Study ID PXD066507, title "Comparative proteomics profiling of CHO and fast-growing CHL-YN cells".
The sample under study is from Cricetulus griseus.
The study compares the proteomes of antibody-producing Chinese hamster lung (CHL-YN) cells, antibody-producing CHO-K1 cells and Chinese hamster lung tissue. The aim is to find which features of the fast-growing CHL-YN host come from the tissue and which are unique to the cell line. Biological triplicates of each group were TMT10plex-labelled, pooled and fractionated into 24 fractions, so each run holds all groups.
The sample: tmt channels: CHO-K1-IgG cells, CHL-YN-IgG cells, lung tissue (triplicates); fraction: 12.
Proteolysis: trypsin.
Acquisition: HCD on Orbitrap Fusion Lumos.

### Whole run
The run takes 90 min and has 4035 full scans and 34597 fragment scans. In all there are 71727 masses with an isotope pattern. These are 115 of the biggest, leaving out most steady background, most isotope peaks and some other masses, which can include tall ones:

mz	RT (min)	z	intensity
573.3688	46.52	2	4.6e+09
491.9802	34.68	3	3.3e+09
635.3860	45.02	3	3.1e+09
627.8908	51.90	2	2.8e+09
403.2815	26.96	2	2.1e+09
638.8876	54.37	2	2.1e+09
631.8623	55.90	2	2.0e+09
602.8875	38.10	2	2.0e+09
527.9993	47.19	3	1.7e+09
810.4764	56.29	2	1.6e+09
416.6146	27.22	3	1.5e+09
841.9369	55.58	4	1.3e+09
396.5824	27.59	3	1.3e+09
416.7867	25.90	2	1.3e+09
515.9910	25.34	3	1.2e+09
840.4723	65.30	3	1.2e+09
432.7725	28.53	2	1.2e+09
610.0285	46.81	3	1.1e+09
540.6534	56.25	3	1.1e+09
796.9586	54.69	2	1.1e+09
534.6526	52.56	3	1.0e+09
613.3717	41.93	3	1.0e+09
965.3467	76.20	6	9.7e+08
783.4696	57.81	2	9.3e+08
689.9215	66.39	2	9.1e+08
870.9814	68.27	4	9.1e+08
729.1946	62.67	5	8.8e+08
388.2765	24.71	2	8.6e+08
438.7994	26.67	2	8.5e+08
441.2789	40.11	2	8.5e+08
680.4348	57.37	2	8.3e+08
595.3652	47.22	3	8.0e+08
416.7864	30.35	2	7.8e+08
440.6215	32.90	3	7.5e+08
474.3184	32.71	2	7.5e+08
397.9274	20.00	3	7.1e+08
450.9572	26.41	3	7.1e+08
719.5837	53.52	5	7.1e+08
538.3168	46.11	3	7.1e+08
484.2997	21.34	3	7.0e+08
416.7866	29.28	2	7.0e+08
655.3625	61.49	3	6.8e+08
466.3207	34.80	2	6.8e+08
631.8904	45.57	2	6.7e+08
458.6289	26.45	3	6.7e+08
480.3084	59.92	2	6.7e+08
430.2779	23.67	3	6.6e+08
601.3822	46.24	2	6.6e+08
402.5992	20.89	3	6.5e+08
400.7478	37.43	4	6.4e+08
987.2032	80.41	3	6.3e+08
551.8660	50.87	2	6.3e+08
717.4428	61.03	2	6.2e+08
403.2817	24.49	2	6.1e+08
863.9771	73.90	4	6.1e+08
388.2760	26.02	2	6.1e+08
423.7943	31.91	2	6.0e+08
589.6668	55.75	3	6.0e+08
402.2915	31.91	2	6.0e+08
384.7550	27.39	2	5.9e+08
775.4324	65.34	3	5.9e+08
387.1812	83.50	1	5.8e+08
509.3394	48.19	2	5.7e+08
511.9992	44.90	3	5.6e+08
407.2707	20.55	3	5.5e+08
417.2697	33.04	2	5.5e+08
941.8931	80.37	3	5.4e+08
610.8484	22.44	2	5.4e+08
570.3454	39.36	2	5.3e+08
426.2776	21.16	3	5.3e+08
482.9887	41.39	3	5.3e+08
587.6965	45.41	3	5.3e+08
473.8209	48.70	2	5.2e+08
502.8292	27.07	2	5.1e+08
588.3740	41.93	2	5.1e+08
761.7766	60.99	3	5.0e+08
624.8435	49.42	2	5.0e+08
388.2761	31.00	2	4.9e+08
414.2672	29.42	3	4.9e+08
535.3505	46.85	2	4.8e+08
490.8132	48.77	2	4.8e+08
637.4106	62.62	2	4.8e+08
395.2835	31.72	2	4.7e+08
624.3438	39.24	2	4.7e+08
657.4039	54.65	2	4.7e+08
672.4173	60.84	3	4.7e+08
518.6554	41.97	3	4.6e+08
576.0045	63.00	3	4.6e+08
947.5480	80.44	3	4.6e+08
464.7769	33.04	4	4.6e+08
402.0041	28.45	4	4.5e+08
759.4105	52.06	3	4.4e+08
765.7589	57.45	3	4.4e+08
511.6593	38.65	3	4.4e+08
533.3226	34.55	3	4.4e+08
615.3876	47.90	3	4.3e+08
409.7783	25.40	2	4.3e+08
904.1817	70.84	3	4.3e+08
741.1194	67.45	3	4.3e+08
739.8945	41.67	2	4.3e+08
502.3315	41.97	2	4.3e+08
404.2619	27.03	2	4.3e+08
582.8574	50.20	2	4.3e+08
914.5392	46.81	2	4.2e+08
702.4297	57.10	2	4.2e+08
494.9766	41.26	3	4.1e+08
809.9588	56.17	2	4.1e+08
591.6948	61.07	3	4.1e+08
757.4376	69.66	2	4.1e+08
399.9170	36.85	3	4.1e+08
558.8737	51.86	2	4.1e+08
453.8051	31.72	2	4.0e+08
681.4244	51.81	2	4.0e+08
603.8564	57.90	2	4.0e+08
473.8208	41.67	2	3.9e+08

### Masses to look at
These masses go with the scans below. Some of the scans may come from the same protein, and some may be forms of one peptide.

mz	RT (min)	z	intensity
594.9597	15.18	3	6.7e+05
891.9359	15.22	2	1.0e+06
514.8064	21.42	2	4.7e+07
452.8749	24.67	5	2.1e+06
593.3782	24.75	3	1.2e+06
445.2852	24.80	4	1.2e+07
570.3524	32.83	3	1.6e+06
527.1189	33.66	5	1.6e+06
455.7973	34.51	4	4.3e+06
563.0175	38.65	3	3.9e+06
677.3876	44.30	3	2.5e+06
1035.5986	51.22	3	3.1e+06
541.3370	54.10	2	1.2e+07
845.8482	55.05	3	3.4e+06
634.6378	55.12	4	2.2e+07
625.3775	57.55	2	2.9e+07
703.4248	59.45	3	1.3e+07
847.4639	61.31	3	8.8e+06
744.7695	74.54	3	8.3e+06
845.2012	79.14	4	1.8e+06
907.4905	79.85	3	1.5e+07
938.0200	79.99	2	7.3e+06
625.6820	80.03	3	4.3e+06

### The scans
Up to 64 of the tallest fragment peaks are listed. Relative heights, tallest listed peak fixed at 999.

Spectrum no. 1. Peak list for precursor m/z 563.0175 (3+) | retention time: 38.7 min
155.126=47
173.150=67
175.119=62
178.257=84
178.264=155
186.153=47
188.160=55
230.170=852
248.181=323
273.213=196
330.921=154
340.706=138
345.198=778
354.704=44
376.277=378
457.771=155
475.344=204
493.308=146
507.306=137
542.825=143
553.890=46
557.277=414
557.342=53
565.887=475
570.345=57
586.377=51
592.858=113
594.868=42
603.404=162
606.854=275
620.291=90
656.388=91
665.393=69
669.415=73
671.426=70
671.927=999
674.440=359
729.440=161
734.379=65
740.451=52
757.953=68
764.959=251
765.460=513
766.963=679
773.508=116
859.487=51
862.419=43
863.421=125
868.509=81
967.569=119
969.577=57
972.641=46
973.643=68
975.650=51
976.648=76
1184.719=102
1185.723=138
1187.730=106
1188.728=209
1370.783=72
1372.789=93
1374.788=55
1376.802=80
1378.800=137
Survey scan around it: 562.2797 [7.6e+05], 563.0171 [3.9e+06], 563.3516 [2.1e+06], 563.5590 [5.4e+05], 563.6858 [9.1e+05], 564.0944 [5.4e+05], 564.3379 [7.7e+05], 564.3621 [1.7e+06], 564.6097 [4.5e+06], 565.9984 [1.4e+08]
Fragment annotation:
mz,ion
376.28,y1
475.34,y2
603.40,y3
674.44,y4
773.51,y5
565.89,y6²⁺
671.93,y8²⁺
345.20,b1
557.28,b3
457.77,b4²⁺
507.31,b5²⁺
542.83,b6²⁺
606.85,b7²⁺
656.39,b8²⁺
586.38,y3-NH3
557.34,parent-NH3³⁺
570.35,internal-PDK[TMT6plex]
669.42,internal-PDK[TMT6plex]V
740.45,internal-PDK[TMT6plex]VA
868.51,internal-PDK[TMT6plex]VAQ
230.17,cleaved tag
Possible peptides:
  [TMT6plex]-DPDK[TMT6plex]VAQVK[TMT6plex] [99%]
Protein: Farnesyl pyrophosphate synthase (Fdps, A0A9J7HAE3)

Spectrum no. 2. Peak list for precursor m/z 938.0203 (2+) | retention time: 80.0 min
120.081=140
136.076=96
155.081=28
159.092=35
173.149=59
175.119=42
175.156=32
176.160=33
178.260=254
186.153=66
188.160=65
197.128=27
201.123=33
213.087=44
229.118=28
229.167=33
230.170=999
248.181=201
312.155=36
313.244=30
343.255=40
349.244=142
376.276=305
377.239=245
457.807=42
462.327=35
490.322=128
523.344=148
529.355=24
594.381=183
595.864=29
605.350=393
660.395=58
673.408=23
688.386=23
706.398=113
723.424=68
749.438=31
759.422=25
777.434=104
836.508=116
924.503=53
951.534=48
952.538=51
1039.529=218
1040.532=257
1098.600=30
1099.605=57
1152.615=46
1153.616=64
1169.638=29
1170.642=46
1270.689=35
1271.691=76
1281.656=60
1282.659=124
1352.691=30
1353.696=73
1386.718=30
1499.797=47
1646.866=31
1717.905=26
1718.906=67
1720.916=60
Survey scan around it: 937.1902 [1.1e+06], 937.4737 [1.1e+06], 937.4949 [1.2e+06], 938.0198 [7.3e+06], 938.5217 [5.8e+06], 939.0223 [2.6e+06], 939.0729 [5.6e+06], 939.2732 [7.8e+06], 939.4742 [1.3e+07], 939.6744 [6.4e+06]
Fragment annotation:
mz,ion
376.28,y1
523.34,y2
594.38,y3
723.42,y4
836.51,y5
951.53,y6
1098.60,y7
1169.64,y8
1270.69,y9
377.24,b1
490.32,b2
605.35,b3
706.40,b4
777.43,b5
924.50,b6
1039.53,b7
1152.62,b8
1281.66,b9
1352.69,b10
688.39,b4-H2O
759.42,b5-H2O
349.24,a1
462.33,a2
749.44,a5
201.12,internal-LD-CO
229.12,internal-LD
120.08,immonium F
230.17,cleaved tag
952.54,y6 isotope
1040.53,b7 isotope
1153.62,b8 isotope
Possible peptides:
  [TMT6plex]-FLDTAFDLEAFK[TMT6plex] [99%]
Protein: 2-oxoglutarate dehydrogenase complex component E1 (H671_1g1694, A0A061IPE2)

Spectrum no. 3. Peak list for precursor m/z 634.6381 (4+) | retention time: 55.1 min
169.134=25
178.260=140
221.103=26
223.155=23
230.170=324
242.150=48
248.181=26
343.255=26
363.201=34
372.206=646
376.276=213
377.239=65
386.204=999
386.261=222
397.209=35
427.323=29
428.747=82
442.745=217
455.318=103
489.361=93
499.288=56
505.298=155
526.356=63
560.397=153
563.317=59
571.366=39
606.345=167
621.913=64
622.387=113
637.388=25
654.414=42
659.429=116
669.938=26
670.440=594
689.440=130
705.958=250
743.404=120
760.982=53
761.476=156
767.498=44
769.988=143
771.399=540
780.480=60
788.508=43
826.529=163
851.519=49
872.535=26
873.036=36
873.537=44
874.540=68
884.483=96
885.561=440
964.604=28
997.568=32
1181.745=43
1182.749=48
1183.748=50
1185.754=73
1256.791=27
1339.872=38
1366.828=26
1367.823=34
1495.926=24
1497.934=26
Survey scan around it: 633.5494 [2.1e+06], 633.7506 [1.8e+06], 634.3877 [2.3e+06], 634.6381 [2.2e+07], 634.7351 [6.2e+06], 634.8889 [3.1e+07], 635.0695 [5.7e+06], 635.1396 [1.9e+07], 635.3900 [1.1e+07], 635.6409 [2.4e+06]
Fragment annotation:
mz,ion
376.28,y1
489.36,y2
560.40,y3
689.44,y4
788.51,y5
885.56,y6
621.91,y7²⁺
1339.87,y8
670.44,y8²⁺
705.96,y9²⁺
769.99,y10²⁺
826.53,y11²⁺
377.24,b1
505.30,b2
771.40,b4
386.20,b4²⁺
884.48,b5
442.75,b5²⁺
997.57,b6
499.29,b6²⁺
563.32,b7²⁺
760.98,y10-H2O²⁺
761.48,y10-NH3²⁺
606.35,a3
743.40,a4
242.15,internal-IQ
397.21,internal-PVEA
427.32,internal-PK[TMT6plex]-CO
455.32,internal-PK[TMT6plex]
526.36,internal-APK[TMT6plex]
654.41,internal-QAPK[TMT6plex]
780.48,internal-PK[TMT6plex]PVE
851.52,internal-PK[TMT6plex]PVEA
230.17,cleaved tag
Possible peptides:
  [TMT6plex]-FQEHIIQAPK[TMT6plex]PVEAIK[TMT6plex] [99%]
Protein: Cysteine and histidine-rich domain-containing protein 1 (Chordc1, G3I8H9)

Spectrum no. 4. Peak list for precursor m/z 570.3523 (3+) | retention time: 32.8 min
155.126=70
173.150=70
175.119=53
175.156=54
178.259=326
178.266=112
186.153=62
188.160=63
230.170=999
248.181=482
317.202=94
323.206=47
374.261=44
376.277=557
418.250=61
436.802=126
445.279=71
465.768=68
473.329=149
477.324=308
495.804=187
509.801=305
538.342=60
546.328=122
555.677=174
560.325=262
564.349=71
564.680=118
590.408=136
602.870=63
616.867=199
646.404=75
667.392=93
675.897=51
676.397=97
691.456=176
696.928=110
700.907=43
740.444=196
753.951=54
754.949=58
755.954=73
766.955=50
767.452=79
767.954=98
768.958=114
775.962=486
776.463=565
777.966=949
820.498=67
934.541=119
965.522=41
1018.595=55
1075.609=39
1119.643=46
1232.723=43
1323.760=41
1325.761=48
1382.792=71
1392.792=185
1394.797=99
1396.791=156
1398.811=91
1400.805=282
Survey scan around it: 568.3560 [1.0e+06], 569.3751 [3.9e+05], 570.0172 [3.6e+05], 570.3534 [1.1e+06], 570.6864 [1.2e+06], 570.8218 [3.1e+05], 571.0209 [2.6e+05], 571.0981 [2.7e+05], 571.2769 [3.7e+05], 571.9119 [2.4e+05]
Fragment annotation:
mz,ion
376.28,y1
477.32,y2
590.41,y3
691.46,y4
820.50,y5
934.54,y6
646.40,y7²⁺
696.93,y8²⁺
317.20,b1
418.25,b2
445.28,b4²⁺
1018.60,b5
509.80,b5²⁺
1119.64,b6
560.33,b6²⁺
1232.72,b7
616.87,b7²⁺
667.39,b8²⁺
564.35,parent-H2O³⁺
564.68,parent-NH3³⁺
230.17,cleaved tag
Possible peptides:
  [TMT6plex]-STK[TMT6plex]NETITK[TMT6plex] [99%]
Protein: THO complex subunit 2 (Thoc2, A0A8C2M7L1)

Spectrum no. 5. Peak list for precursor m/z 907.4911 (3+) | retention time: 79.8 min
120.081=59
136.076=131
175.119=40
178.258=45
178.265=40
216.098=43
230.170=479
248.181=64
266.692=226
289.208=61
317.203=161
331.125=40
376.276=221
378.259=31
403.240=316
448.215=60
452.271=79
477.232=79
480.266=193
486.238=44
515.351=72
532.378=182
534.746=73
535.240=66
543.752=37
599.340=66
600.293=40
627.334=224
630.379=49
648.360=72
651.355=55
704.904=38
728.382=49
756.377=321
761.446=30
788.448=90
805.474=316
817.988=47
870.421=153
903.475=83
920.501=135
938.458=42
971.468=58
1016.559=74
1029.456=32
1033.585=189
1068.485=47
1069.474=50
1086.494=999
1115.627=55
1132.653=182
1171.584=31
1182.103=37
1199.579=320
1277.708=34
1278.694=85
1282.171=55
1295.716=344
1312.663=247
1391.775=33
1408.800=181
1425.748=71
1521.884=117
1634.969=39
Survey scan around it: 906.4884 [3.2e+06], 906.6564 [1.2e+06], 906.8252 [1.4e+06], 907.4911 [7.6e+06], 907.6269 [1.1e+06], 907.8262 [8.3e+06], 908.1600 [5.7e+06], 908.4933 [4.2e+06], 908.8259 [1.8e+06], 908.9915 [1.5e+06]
Fragment annotation:
mz,ion
376.28,y1
532.38,y2
266.69,y2²⁺
805.47,y5
403.24,y5²⁺
920.50,y6
1033.59,y7
1132.65,y8
1295.72,y9
648.36,y9²⁺
1408.80,y10
704.90,y10²⁺
1521.88,y11
761.45,y11²⁺
1634.97,y12
817.99,y12²⁺
317.20,b1
480.27,b2
627.33,b3
756.38,b4
870.42,b5
971.47,b6
1086.49,b7
1199.58,b8
1312.66,b9
1425.75,b10
515.35,y2-NH3
630.38,y3-NH3
788.45,y5-NH3
903.48,y6-NH3
1016.56,y7-NH3
1115.63,y8-NH3
1277.71,y9-H2O
1278.69,y9-NH3
1391.78,y10-NH3
1068.49,b7-H2O
1069.47,b7-NH3
289.21,a1
452.27,a2
599.34,a3
728.38,a4
1171.58,a8
216.10,internal-NT
331.13,internal-NTD
120.08,immonium F
136.08,immonium Y
230.17,cleaved tag
Possible peptides:
  [TMT6plex]-SYFENTDILIYVIDSADRK[TMT6plex] [99%]
Protein: ADP-ribosylation factor-like protein 3 (Arl3, G3I757)

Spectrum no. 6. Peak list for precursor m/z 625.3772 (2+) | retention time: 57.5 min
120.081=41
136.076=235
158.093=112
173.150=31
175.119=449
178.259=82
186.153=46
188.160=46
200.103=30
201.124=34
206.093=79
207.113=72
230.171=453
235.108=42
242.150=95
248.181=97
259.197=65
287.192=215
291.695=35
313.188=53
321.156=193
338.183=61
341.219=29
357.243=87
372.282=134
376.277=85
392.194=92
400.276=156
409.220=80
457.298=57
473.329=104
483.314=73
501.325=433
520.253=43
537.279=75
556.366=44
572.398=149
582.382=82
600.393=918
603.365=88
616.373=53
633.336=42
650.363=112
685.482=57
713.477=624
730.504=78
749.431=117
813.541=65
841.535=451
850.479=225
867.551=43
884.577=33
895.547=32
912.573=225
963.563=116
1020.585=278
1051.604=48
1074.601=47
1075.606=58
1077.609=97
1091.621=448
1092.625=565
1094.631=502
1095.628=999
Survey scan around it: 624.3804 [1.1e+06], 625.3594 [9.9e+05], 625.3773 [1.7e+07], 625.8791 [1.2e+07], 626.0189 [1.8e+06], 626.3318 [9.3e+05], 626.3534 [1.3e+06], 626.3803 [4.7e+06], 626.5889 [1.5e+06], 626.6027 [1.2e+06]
Fragment annotation:
mz,ion
175.12,y1
338.18,y2
409.22,y3
537.28,y4
650.36,y5
749.43,y6
850.48,y7
963.56,y8
287.19,b1
400.28,b2
501.33,b3
600.39,b4
713.48,b5
841.54,b6
912.57,b7
158.09,y1-NH3
321.16,y2-NH3
392.19,y3-NH3
520.25,y4-NH3
633.34,y5-NH3
483.31,b3-H2O
582.38,b4-H2O
895.55,b7-NH3
259.20,a1
372.28,a2
473.33,a3
572.40,a4
685.48,a5
813.54,a6
884.58,a7
616.37,parent-H2O²⁺
200.10,internal-QA
201.12,internal-TV
207.11,internal-AY-CO
235.11,internal-AY
242.15,internal-LQ
313.19,internal-LQA
341.22,internal-VLQ
136.08,immonium Y
230.17,cleaved tag
Possible peptides:
  [TMT6plex]-GLTVLQAYR [99%]
Protein: Farnesyl pyrophosphate synthase (Fdps, A0A9J7HAE3)

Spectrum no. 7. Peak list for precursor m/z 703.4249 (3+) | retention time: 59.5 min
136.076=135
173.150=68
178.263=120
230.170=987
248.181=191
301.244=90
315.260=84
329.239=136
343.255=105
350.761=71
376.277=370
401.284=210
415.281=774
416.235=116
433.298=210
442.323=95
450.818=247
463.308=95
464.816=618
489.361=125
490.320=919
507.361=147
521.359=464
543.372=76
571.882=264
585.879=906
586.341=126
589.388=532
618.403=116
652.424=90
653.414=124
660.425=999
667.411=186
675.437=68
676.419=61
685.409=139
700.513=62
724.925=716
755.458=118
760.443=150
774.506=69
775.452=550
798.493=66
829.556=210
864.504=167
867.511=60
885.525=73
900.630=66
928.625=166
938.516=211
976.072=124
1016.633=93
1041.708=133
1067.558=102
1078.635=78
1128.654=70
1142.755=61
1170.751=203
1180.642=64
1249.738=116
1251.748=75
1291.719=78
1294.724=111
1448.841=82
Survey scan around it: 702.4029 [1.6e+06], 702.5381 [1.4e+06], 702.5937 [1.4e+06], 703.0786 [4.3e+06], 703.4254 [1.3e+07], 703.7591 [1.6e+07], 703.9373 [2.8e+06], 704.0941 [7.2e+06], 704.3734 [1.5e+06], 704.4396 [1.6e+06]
Fragment annotation:
mz,ion
376.28,y1
433.30,y2
490.32,y3
589.39,y4
660.43,y5
775.45,y6
938.52,y7
1067.56,y8
1180.64,y9
343.26,b1
700.51,b2
350.76,b2²⁺
829.56,b3
415.28,b3²⁺
928.63,b4
464.82,b4²⁺
1041.71,b5
521.36,b5²⁺
1170.75,b6
585.88,b6²⁺
667.41,b7²⁺
1448.84,b8
724.93,b8²⁺
760.44,b9²⁺
315.26,a1
900.63,a4
1142.76,a6
136.08,immonium Y
230.17,cleaved tag
Possible peptides:
  [TMT6plex]-LK[TMT6plex]EVLEYN[Deamidated]AVGGK[TMT6plex] [99%]
Protein: Farnesyl pyrophosphate synthase (Fdps, A0A9J7HAE3)

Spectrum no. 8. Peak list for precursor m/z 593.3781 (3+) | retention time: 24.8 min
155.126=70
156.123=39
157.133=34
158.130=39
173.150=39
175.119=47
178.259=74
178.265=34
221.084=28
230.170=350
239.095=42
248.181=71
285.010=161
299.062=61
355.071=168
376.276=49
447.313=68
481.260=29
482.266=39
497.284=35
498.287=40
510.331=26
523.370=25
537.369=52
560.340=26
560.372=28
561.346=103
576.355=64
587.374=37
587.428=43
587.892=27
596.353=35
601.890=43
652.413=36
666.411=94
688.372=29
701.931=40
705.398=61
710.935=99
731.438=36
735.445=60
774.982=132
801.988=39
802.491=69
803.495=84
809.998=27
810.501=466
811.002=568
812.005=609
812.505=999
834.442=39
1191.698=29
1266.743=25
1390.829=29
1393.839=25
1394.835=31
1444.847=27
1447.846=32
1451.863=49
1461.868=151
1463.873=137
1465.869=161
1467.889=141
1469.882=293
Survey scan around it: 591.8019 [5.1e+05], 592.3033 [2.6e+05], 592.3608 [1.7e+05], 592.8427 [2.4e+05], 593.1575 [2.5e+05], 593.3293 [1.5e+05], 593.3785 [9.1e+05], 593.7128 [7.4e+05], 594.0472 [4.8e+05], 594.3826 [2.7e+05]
Fragment annotation:
mz,ion
376.28,y1
447.31,y2
576.36,y3
705.40,y4
834.44,y5
1191.70,y6
596.35,y6²⁺
587.43,b1
537.37,b3²⁺
601.89,b4²⁺
666.41,b5²⁺
701.93,b6²⁺
688.37,y4-NH3
587.37,parent-H2O³⁺
230.17,cleaved tag
Possible peptides:
  [TMT6plex]-K[TMT6plex]K[TMT6plex]EEEAK[TMT6plex] [90%]
Protein: NudC domain-containing protein 3 (Nudcd3, G3HMA9)

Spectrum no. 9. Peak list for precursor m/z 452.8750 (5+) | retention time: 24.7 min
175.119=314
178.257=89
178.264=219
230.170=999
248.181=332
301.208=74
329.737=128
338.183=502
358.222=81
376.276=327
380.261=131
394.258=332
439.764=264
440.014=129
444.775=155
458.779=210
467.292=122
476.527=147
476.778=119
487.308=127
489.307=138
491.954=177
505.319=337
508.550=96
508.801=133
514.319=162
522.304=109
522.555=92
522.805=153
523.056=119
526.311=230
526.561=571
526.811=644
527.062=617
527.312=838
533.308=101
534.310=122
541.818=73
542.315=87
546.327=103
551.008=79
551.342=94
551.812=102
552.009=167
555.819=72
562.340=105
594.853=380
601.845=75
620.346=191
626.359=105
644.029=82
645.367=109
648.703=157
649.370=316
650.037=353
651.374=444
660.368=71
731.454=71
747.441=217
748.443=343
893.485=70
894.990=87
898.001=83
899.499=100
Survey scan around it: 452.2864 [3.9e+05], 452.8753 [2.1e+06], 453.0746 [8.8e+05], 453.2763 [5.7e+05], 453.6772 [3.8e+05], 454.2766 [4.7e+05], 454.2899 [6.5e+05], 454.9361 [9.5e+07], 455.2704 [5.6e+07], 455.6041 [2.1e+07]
Fragment annotation:
mz,ion
376.28,y1
505.32,y2
620.35,y3
489.31,y4²⁺
546.33,y5²⁺
594.85,y6²⁺
491.95,y8³⁺
301.21,b1
329.74,b2²⁺
394.26,b3²⁺
458.78,b4²⁺
358.22,b5³⁺
487.31,y2-H2O
230.17,cleaved tag
Possible peptides:
  [TMT6plex]-AK[TMT6plex]EERPNK[TMT6plex]DEK[TMT6plex] [99%]
Protein: THO complex subunit 2 (Thoc2, A0A8C2M7L1)

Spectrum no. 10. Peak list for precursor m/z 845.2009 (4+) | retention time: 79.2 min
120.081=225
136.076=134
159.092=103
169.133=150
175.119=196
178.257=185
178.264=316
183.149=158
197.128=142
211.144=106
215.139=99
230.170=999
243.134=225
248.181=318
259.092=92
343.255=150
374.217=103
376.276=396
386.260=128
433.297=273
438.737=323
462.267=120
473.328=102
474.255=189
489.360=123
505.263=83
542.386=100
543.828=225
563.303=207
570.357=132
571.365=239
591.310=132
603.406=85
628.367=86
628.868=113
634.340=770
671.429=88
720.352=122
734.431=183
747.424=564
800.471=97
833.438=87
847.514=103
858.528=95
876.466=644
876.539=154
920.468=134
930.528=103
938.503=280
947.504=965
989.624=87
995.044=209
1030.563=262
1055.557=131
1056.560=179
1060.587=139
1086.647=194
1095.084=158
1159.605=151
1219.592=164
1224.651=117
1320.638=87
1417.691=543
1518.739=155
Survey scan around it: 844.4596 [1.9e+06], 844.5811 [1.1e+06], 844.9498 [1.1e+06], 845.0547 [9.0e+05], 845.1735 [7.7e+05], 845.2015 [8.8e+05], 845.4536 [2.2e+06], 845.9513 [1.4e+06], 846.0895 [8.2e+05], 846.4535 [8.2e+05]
Fragment annotation:
mz,ion
175.12,y1
462.27,y4
591.31,y5
720.35,y6
833.44,y7
920.47,y8
1219.59,y12
1320.64,y13
1417.69,y14
1518.74,y15
938.50,y16²⁺
995.04,y17²⁺
1030.56,y18²⁺
1095.08,y19²⁺
1159.61,y20²⁺
563.30,b3
634.34,b4
747.42,b5
876.47,b6
947.50,b7
1060.59,b8
930.53,b13²⁺
215.14,internal-LE-CO
243.13,internal-LE
259.09,internal-EE
542.39,internal-AIK[TMT6plex]
671.43,internal-EAIK[TMT6plex]
120.08,immonium F
230.17,cleaved tag
Possible peptides:
  [TMT6plex]-GFEALEALEEAIK[TMT6plex]TPTGGGQSLEELSSR [99%]
Protein: Poly [ADP-ribose] polymerase (Parp3, G3H896)

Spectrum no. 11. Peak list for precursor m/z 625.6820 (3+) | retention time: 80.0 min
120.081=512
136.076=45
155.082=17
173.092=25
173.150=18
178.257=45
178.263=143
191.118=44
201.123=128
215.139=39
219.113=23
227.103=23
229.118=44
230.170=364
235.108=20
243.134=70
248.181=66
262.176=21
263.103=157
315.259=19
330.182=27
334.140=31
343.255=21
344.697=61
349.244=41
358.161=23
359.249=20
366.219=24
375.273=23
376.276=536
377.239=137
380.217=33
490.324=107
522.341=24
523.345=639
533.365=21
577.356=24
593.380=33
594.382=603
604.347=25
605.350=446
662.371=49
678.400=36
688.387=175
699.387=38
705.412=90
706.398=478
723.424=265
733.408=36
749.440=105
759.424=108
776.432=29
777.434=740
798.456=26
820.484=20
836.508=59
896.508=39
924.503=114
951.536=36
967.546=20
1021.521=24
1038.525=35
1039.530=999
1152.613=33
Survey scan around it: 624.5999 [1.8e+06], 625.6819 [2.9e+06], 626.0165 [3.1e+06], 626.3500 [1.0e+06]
The same neutral mass as scan 2, at another charge and at about the same time. The peaks in common include that scan's b7, b8, y1, y2, y3, y4, y5 and y6.
Fragment annotation:
mz,ion
376.28,y1
523.35,y2
262.18,y2²⁺
594.38,y3
723.42,y4
836.51,y5
951.54,y6
377.24,b1
490.32,b2
605.35,b3
706.40,b4
777.43,b5
924.50,b6
1039.53,b7
1152.61,b8
359.25,y1-NH3
705.41,y4-H2O
688.39,b4-H2O
759.42,b5-H2O
1021.52,b7-H2O
349.24,a1
577.36,a3
678.40,a4
749.44,a5
896.51,a6
155.08,internal-TA-H2O
173.09,internal-TA
191.12,internal-AF-CO
201.12,internal-LD-CO
215.14,internal-LE-CO
219.11,internal-AF
229.12,internal-LD
235.11,internal-FD-CO
243.13,internal-LE
263.10,internal-FD
334.14,internal-AFD
358.16,internal-DLE
120.08,immonium F
230.17,cleaved tag
Possible peptides:
  [TMT6plex]-FLDTAFDLEAFK[TMT6plex] [99%]
Protein: 2-oxoglutarate dehydrogenase complex component E1 (H671_1g1694, A0A061IPE2)

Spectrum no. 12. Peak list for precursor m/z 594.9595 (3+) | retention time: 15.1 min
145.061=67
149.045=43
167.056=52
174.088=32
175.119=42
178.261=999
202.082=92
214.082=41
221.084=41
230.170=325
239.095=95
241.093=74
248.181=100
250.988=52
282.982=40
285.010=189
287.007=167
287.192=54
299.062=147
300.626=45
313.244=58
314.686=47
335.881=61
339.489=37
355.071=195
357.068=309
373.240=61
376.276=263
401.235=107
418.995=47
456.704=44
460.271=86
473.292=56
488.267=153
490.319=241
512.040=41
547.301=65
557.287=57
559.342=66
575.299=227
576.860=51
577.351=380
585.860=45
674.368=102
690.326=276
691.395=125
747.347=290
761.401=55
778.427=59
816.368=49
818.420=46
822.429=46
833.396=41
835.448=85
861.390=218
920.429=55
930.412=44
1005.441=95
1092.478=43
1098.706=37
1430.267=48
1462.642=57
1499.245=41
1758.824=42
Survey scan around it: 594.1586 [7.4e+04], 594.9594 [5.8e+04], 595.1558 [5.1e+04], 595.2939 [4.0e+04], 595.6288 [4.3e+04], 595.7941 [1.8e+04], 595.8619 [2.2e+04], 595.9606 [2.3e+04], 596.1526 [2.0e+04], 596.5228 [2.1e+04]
Fragment annotation:
mz,ion
376.28,y1
490.32,y2
577.35,y3
691.40,y4
778.43,y5
835.45,y6
287.19,b1
401.24,b2
488.27,b3
575.30,b4
690.33,b5
747.35,b6
861.39,b7
1005.44,b9
1092.48,b10
473.29,y2-NH3
559.34,y3-H2O
674.37,y4-NH3
761.40,y5-NH3
818.42,y6-NH3
557.29,b4-H2O
930.41,b8-H2O
373.24,a2
460.27,a3
547.30,a4
833.40,a7
145.06,internal-SG
174.09,internal-NS-CO
202.08,internal-NS
230.17,cleaved tag
Possible peptides:
  [TMT6plex]-GNSSN[Deamidated]GNSGSNSNK[TMT6plex] [99%]
Protein: THO complex subunit 2 (Thoc2, A0A8C2M7L1)

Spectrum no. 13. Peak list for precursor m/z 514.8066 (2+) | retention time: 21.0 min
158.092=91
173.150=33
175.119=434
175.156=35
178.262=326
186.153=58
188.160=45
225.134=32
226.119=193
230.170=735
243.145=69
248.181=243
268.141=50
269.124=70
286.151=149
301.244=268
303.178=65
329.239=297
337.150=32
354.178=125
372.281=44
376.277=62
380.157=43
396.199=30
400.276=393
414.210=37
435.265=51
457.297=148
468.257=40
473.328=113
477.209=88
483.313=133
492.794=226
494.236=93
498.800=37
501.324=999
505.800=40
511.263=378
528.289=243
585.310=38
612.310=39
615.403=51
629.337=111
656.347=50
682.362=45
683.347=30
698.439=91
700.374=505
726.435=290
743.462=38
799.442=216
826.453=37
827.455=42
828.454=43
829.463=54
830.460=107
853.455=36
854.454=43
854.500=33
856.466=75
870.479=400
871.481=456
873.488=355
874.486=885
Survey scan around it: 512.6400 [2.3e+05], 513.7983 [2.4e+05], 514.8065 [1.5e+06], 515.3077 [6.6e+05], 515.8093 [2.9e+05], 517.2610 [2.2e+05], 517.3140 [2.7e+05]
Fragment annotation:
mz,ion
175.12,y1
303.18,y2
528.29,y4
629.34,y5
700.37,y6
329.24,b1
400.28,b2
501.32,b3
726.44,b5
854.50,b6
158.09,y1-NH3
286.15,y2-NH3
414.21,y3-NH3
511.26,y4-NH3
612.31,y5-NH3
682.36,y6-H2O
683.35,y6-NH3
483.31,b3-H2O
301.24,a1
372.28,a2
473.33,a3
698.44,a5
505.80,parent-H2O²⁺
226.12,internal-PQ
354.18,internal-PQQ
230.17,cleaved tag
Possible peptides:
  [TMT6plex]-VATPQQR [99%]
Protein: Farnesyl pyrophosphate synthase (Fdps, A0A9J7HAE3)

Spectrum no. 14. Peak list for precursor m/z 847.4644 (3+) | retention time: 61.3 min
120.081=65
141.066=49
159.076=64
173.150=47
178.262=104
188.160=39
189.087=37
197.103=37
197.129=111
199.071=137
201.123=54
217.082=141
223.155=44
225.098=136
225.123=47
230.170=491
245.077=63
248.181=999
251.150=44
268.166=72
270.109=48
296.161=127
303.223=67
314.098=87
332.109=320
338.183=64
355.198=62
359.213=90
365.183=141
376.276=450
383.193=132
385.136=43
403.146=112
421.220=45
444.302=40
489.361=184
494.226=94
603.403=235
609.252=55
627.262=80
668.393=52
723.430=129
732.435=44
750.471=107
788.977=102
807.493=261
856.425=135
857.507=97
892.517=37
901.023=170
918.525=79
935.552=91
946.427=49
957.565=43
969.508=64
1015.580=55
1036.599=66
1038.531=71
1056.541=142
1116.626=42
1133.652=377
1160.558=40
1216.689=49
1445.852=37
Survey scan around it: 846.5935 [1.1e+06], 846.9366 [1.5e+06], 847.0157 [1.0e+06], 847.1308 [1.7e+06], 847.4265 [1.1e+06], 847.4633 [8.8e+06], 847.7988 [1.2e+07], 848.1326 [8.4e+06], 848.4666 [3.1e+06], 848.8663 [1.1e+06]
Fragment annotation:
mz,ion
376.28,y1
489.36,y2
603.40,y3
750.47,y4
807.49,y5
935.55,y6
1036.60,y7
1133.65,y8
856.43,b6
969.51,b7
1056.54,b8
918.53,y6-NH3
1116.63,y8-NH3
1216.69,y9-H2O
1038.53,b8-H2O
314.10,internal-SED-H2O
332.11,internal-SED
338.18,internal-ISH
403.15,internal-ASED
120.08,immonium F
230.17,cleaved tag
Possible peptides:
  [TMT6plex]-Q[Ammonia-loss]LASEDISHITPTQGFNIK[TMT6plex] [65%]
  other [35%]
Protein: ADP-ribosylation factor-like protein 3 (Arl3, G3I757), if the peptide is right

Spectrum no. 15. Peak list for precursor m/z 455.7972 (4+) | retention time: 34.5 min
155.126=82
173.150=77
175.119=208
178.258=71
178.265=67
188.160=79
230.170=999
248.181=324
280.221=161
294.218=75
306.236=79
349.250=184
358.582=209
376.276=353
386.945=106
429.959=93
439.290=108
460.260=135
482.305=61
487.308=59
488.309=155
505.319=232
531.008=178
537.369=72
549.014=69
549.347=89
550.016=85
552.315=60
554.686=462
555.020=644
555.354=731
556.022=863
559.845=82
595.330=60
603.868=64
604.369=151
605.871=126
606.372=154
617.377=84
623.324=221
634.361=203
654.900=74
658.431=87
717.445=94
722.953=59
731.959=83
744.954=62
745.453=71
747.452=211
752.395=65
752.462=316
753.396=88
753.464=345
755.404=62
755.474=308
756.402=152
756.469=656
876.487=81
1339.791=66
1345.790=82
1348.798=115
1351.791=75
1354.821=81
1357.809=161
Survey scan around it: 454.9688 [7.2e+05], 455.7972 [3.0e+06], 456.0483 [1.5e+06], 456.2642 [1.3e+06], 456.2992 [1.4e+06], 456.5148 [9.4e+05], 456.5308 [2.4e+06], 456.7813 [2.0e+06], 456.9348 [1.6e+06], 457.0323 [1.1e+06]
Fragment annotation:
mz,ion
376.28,y1
505.32,y2
634.36,y3
747.45,y4
876.49,y5
617.38,y6²⁺
294.22,b1²⁺
537.37,b3²⁺
358.58,b3³⁺
658.43,b5²⁺
439.29,b5³⁺
722.95,b6²⁺
482.31,b6³⁺
487.31,y2-H2O
230.17,cleaved tag
Possible peptides:
  [TMT6plex]-K[TMT6plex]K[TMT6plex]ELEEK[TMT6plex] [99%]
Protein: NudC domain-containing protein 3 (Nudcd3, G3HMA9)

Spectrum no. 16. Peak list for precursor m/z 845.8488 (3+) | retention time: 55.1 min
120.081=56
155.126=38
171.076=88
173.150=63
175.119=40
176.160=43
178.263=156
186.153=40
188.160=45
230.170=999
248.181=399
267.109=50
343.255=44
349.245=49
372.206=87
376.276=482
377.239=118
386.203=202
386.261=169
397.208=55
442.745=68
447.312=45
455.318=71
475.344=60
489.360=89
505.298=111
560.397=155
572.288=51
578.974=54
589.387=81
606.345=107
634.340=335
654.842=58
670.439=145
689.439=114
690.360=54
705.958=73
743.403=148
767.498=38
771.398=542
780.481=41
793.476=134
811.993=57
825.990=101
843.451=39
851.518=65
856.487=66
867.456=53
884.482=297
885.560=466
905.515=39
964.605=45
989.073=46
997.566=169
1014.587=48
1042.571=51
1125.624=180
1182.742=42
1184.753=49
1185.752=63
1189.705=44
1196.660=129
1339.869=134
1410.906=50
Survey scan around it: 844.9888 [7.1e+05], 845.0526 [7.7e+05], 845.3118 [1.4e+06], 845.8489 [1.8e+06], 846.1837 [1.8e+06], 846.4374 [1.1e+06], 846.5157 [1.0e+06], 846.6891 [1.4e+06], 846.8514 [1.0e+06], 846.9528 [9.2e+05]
The same neutral mass as scan 3, at another charge and at about the same time. Recurring here: that scan's y1, y2, y3, y4, y6, y8, y8²⁺ and y9²⁺.
Fragment annotation:
mz,ion
376.28,y1
489.36,y2
560.40,y3
689.44,y4
885.56,y6
1339.87,y8
670.44,y8²⁺
1410.91,y9
705.96,y9²⁺
377.24,b1
505.30,b2
634.34,b3
771.40,b4
386.20,b4²⁺
884.48,b5
442.75,b5²⁺
997.57,b6
1125.62,b7
1196.66,b8
825.99,b10²⁺
867.46,b5-NH3
349.25,a1
606.35,a3
743.40,a4
856.49,a5
267.11,internal-EH
397.21,internal-PVEA
455.32,internal-PK[TMT6plex]
780.48,internal-PK[TMT6plex]PVE
851.52,internal-PK[TMT6plex]PVEA
120.08,immonium F
230.17,cleaved tag
Possible peptides:
  [TMT6plex]-FQEHIIQAPK[TMT6plex]PVEAIK[TMT6plex] [99%]
Protein: Cysteine and histidine-rich domain-containing protein 1 (Chordc1, G3I8H9)

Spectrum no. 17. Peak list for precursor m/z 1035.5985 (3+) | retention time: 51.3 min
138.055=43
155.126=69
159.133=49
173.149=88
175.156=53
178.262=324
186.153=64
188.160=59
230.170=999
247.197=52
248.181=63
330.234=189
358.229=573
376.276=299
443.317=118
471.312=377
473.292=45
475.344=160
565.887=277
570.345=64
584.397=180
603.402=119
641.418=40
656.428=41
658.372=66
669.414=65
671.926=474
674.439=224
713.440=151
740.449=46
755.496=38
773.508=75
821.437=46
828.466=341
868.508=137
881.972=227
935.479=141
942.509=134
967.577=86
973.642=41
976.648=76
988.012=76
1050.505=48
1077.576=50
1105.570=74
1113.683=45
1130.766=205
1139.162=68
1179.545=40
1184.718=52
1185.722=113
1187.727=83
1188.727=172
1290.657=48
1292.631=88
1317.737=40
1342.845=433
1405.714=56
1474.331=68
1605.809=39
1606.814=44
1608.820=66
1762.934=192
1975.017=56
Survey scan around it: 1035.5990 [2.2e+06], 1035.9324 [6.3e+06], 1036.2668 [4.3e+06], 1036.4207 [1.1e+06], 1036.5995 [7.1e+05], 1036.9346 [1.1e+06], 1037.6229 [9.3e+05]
Against scan 1, the neutral mass is about 1417.74 Da heavier. Shared peaks include that scan's y1, y2, y3, y4, y5, y6²⁺ and y8²⁺. Shifted by that mass: that scan's b1 to 1762.93 (b11 here), b3 to 1975.02 (b13 here).
Fragment annotation:
mz,ion
376.28,y1
475.34,y2
603.40,y3
674.44,y4
773.51,y5
1130.77,y6
565.89,y6²⁺
1342.85,y8
671.93,y8²⁺
1139.16,y14²⁺
1317.74,y17²⁺
358.23,b1
471.31,b2
584.40,b3
713.44,b4
828.47,b5
942.51,b6
1105.57,b7
1290.66,b9
1762.93,b11
881.97,b11²⁺
1975.02,b13
988.01,b13²⁺
656.43,y4-H2O
330.23,a1
443.32,a2
1077.58,a7
473.29,internal-K[TMT6plex]D
570.35,internal-K[TMT6plex]DP
658.37,internal-GQK[TMT6plex]D
669.41,internal-PDK[TMT6plex]V
740.45,internal-PDK[TMT6plex]VA
868.51,internal-PDK[TMT6plex]VAQ
230.17,cleaved tag
Possible peptides:
  [TMT6plex]-QILEDNYGQK[TMT6plex]DPDK[TMT6plex]VAQVK[TMT6plex] [99%]
Protein: Farnesyl pyrophosphate synthase (Fdps, A0A9J7HAE3)

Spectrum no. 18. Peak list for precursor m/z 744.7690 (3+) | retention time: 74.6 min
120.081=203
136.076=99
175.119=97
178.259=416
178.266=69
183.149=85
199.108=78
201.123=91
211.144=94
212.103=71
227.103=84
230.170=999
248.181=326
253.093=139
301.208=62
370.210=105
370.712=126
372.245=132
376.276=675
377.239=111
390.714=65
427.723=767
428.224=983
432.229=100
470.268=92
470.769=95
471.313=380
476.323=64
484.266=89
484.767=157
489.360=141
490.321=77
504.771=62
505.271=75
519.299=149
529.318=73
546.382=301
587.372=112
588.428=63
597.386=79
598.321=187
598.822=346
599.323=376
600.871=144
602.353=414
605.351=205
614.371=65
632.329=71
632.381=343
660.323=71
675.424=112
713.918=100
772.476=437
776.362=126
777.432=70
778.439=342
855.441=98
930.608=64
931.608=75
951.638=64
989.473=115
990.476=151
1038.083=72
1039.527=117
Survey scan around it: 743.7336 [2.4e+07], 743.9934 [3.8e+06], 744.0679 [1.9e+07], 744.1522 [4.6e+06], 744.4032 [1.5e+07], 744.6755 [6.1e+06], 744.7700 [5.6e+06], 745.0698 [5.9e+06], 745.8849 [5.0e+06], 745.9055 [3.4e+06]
Compared with scan 2, this peptide measures about 357.26 Da heavier. The peaks in common include that scan's b1, b2, b3, b5, b7 and y1. Moved by the same mass: that scan's y3 to 951.64 (y4 here).
Fragment annotation:
mz,ion
376.28,y1
951.64,y4
476.32,y4²⁺
597.39,y6²⁺
377.24,b1
490.32,b2
605.35,b3
777.43,b5
1039.53,b7
120.08,immonium F
230.17,cleaved tag
Possible peptides:
  [TMT6plex]-FLDTAFDLEAFK[TMT6plex]K[TMT6plex] [90%]
Protein: 2-oxoglutarate dehydrogenase complex component E1 (H671_1g1694, A0A061IPE2)
Another precursor seems to contribute: [TMT6plex]-AAVMHDILDMMPEGIK[TMT6plex] (3+, m/z 743.73): b2 372.25, b3 471.31, y2 489.36, y3 546.38, b4 602.35, y4 675.42, y5 772.48

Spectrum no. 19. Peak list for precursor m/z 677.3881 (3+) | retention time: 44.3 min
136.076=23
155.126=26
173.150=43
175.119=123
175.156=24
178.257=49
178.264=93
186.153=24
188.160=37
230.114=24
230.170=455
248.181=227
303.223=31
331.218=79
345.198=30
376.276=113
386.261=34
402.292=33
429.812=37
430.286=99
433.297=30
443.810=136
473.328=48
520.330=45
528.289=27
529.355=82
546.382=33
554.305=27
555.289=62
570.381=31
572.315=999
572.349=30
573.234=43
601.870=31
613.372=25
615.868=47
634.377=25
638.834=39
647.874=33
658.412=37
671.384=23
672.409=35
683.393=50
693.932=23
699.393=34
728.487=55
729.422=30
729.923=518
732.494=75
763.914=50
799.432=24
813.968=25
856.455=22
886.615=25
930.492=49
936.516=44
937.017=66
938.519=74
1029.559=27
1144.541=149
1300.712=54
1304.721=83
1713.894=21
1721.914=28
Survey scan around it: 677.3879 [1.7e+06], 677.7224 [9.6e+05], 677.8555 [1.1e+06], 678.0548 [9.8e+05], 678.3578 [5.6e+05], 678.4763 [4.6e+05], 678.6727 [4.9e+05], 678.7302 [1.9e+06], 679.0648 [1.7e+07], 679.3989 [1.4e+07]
Fragment annotation:
mz,ion
175.12,y1
572.32,y5
1144.54,y10
331.22,b1
430.29,b2
529.36,b3
886.62,b4
443.81,b4²⁺
572.35,b6²⁺
615.87,b7²⁺
672.41,b8²⁺
729.92,b9²⁺
813.97,b11²⁺
554.31,y5-H2O
555.29,y5-NH3
303.22,a1
402.29,a2
671.38,parent-H2O³⁺
230.11,internal-TQ
573.23,internal-PC[Carbamidomethyl]SLD
230.17,cleaved tag
Possible peptides:
  [TMT6plex]-TVVK[TMT6plex]PC[Carbamidomethyl]SLDPATQR [99%]
Protein: Poly [ADP-ribose] polymerase (Parp3, G3H896)

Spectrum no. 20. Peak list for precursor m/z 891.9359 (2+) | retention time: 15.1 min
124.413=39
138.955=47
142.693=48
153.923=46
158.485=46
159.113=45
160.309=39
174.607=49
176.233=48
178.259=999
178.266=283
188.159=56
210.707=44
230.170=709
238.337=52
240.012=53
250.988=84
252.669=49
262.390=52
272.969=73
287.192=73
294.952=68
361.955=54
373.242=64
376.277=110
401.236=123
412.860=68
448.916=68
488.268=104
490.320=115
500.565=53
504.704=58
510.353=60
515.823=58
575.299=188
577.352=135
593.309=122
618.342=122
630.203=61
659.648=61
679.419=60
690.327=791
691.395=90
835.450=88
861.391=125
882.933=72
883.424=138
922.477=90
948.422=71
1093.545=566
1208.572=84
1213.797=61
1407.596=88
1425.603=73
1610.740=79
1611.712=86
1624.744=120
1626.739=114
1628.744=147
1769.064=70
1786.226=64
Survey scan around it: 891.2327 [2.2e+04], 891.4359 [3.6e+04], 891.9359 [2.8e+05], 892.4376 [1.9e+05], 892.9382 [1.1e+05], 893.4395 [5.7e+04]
Same neutral mass as scan 12, at another charge and at about the same time. Recurring here: that scan's b4, b5, b7, y1, y2, y3, y4 and y6.
Fragment annotation:
mz,ion
376.28,y1
490.32,y2
577.35,y3
691.40,y4
835.45,y6
922.48,y7
1093.55,y9
1208.57,y10
287.19,b1
401.24,b2
488.27,b3
575.30,b4
690.33,b5
861.39,b7
948.42,b8
1407.60,b13
373.24,a2
882.93,parent-H2O²⁺
883.42,parent-NH3²⁺
230.17,cleaved tag
Possible peptides:
  [TMT6plex]-GNSSN[Deamidated]GNSGSNSNK[TMT6plex] [99%]
Protein: THO complex subunit 2 (Thoc2, A0A8C2M7L1)

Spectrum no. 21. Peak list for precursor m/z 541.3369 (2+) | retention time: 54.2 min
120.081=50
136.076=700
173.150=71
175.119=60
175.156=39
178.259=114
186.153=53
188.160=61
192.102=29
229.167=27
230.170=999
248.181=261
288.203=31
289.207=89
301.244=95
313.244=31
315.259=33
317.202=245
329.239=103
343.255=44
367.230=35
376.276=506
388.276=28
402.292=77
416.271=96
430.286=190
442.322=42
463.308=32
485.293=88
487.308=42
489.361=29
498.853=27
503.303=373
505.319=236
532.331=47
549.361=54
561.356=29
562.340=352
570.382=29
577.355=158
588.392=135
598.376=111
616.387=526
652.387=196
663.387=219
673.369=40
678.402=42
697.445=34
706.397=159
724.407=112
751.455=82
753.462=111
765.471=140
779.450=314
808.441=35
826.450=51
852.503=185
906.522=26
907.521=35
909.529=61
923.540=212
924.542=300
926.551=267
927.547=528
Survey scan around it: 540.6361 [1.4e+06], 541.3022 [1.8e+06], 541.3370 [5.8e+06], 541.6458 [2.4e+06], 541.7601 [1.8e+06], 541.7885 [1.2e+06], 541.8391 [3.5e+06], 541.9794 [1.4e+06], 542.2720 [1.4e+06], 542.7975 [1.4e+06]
Fragment annotation: -
Possible peptides: unassigned

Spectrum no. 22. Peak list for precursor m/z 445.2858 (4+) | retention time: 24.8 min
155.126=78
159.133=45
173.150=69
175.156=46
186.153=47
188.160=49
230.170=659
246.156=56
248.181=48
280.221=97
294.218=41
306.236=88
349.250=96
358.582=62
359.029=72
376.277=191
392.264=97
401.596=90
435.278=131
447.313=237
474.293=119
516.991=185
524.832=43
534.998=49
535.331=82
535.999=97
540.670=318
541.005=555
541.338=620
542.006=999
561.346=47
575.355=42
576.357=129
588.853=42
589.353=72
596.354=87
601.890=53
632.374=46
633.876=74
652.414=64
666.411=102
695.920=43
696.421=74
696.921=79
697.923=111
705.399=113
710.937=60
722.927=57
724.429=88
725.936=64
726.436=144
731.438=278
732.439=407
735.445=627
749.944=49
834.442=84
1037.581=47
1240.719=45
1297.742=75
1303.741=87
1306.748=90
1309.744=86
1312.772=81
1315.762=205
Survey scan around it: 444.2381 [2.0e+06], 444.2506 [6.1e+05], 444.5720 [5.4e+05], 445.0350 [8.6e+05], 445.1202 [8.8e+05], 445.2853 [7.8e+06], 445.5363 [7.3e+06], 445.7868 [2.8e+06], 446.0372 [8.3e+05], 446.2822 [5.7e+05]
The same neutral mass as scan 8, in a different charge state and at about the same time. Shared peaks include that scan's b4²⁺, b5²⁺, y1, y2, y3, y4, y5 and y6²⁺.
Fragment annotation:
mz,ion
376.28,y1
447.31,y2
576.36,y3
705.40,y4
834.44,y5
596.35,y6²⁺
294.22,b1²⁺
358.58,b3³⁺
601.89,b4²⁺
401.60,b4³⁺
666.41,b5²⁺
230.17,cleaved tag
Possible peptides:
  [TMT6plex]-K[TMT6plex]K[TMT6plex]EEEAK[TMT6plex] [90%]
Protein: NudC domain-containing protein 3 (Nudcd3, G3HMA9)

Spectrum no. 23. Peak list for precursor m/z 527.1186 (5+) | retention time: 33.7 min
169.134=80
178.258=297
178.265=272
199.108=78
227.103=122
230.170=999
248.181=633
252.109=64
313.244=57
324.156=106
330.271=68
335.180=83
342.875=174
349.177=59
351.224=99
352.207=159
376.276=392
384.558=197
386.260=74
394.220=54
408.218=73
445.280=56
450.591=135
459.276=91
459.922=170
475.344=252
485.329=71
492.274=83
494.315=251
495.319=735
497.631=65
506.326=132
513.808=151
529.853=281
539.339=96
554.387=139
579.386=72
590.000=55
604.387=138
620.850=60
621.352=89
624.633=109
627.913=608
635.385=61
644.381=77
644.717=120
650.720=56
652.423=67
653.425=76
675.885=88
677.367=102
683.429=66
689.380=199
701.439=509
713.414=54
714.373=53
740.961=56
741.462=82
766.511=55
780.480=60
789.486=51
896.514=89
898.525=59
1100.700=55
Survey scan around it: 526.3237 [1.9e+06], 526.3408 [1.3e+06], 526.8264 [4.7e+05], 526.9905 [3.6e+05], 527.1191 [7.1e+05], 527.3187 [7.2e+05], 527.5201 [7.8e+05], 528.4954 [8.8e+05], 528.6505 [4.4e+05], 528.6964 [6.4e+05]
Fragment annotation:
mz,ion
376.28,y1
475.34,y2
604.39,y3
701.44,y4
351.22,y4²⁺
529.85,y5²⁺
579.39,y6²⁺
627.91,y7²⁺
740.96,y9²⁺
789.49,y10²⁺
349.18,b4²⁺
352.21,b5³⁺
384.56,b6³⁺
689.38,b8²⁺
459.92,b8³⁺
492.27,b9³⁺
644.38,b11³⁺
683.43,y4-H2O
780.48,y10-H2O²⁺
324.16,internal-PPE
554.39,internal-PVK[TMT6plex]
230.17,cleaved tag
644.72,b11³⁺ isotope
741.46,y9²⁺ isotope
Possible peptides:
  [TMT6plex]-HNSEK[TMT6plex]PPEPVK[TMT6plex]PEVK[TMT6plex] [99%]
Protein: Cysteine and histidine-rich domain-containing protein 1 (Chordc1, G3I8H9)

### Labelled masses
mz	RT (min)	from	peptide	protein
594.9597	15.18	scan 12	[TMT6plex]-GNSSN[Deamidated]GNSGSNSNK[TMT6plex]	Thoc2
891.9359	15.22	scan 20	[TMT6plex]-GNSSN[Deamidated]GNSGSNSNK[TMT6plex]	Thoc2
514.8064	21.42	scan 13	[TMT6plex]-VATPQQR	Fdps
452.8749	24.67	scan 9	[TMT6plex]-AK[TMT6plex]EERPNK[TMT6plex]DEK[TMT6plex]	Thoc2
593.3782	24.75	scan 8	[TMT6plex]-K[TMT6plex]K[TMT6plex]EEEAK[TMT6plex]	Nudcd3
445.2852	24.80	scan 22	[TMT6plex]-K[TMT6plex]K[TMT6plex]EEEAK[TMT6plex]	Nudcd3
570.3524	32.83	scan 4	[TMT6plex]-STK[TMT6plex]NETITK[TMT6plex]	Thoc2
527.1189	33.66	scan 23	[TMT6plex]-HNSEK[TMT6plex]PPEPVK[TMT6plex]PEVK[TMT6plex]	Chordc1
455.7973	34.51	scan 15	[TMT6plex]-K[TMT6plex]K[TMT6plex]ELEEK[TMT6plex]	Nudcd3
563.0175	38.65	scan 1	[TMT6plex]-DPDK[TMT6plex]VAQVK[TMT6plex]	Fdps
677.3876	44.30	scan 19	[TMT6plex]-TVVK[TMT6plex]PC[Carbamidomethyl]SLDPATQR	Parp3
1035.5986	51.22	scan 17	[TMT6plex]-QILEDNYGQK[TMT6plex]DPDK[TMT6plex]VAQVK[TMT6plex]	Fdps
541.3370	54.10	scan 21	unlabelled	-
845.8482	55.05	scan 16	[TMT6plex]-FQEHIIQAPK[TMT6plex]PVEAIK[TMT6plex]	Chordc1
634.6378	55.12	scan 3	[TMT6plex]-FQEHIIQAPK[TMT6plex]PVEAIK[TMT6plex]	Chordc1
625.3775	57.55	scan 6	[TMT6plex]-GLTVLQAYR	Fdps
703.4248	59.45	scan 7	[TMT6plex]-LK[TMT6plex]EVLEYN[Deamidated]AVGGK[TMT6plex]	Fdps
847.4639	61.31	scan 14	[TMT6plex]-Q[Ammonia-loss]LASEDISHITPTQGFNIK[TMT6plex] (uncertain)	Arl3, if the peptide is right
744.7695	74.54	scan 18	[TMT6plex]-FLDTAFDLEAFK[TMT6plex]K[TMT6plex]	2-oxoglutarate dehydrogenase complex component E1 (A0A061IPE2)
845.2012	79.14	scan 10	[TMT6plex]-GFEALEALEEAIK[TMT6plex]TPTGGGQSLEELSSR	Parp3
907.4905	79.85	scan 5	[TMT6plex]-SYFENTDILIYVIDSADRK[TMT6plex]	Arl3
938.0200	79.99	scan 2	[TMT6plex]-FLDTAFDLEAFK[TMT6plex]	2-oxoglutarate dehydrogenase complex component E1 (A0A061IPE2)
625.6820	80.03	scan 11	[TMT6plex]-FLDTAFDLEAFK[TMT6plex]	2-oxoglutarate dehydrogenase complex component E1 (A0A061IPE2)

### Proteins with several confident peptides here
- Scans 1, 6, 7, 13 and 17: 5 peptides of Farnesyl pyrophosphate synthase (Fdps, A0A9J7HAE3). These scans cover residues 112-124, 128-136 and 344-369 of its 420 residues.
- Scans 2, 11 and 18: 2 peptides of 2-oxoglutarate dehydrogenase complex component E1 (H671_1g1694, A0A061IPE2). These scans cover residues 1038-1050 of its 1052 residues.
- Scans 3, 16 and 23: 2 peptides of Cysteine and histidine-rich domain-containing protein 1 (Chordc1, G3I8H9). These scans cover residues 64-78 and 92-107 of its 332 residues.
- Scans 4, 9, 12 and 20: 3 peptides of THO complex subunit 2 (Thoc2, A0A8C2M7L1). These scans cover residues 968-976, 1251-1264 and 1303-1313 of its 1620 residues.
- Scans 8, 15 and 22: 2 peptides of NudC domain-containing protein 3 (Nudcd3, G3HMA9). These scans cover residues 81-87 and 90-96 of its 363 residues.
- Scans 10 and 19: 2 peptides of Poly [ADP-ribose] polymerase (Parp3, G3H896). These scans cover residues 172-185 and 223-250 of its 527 residues.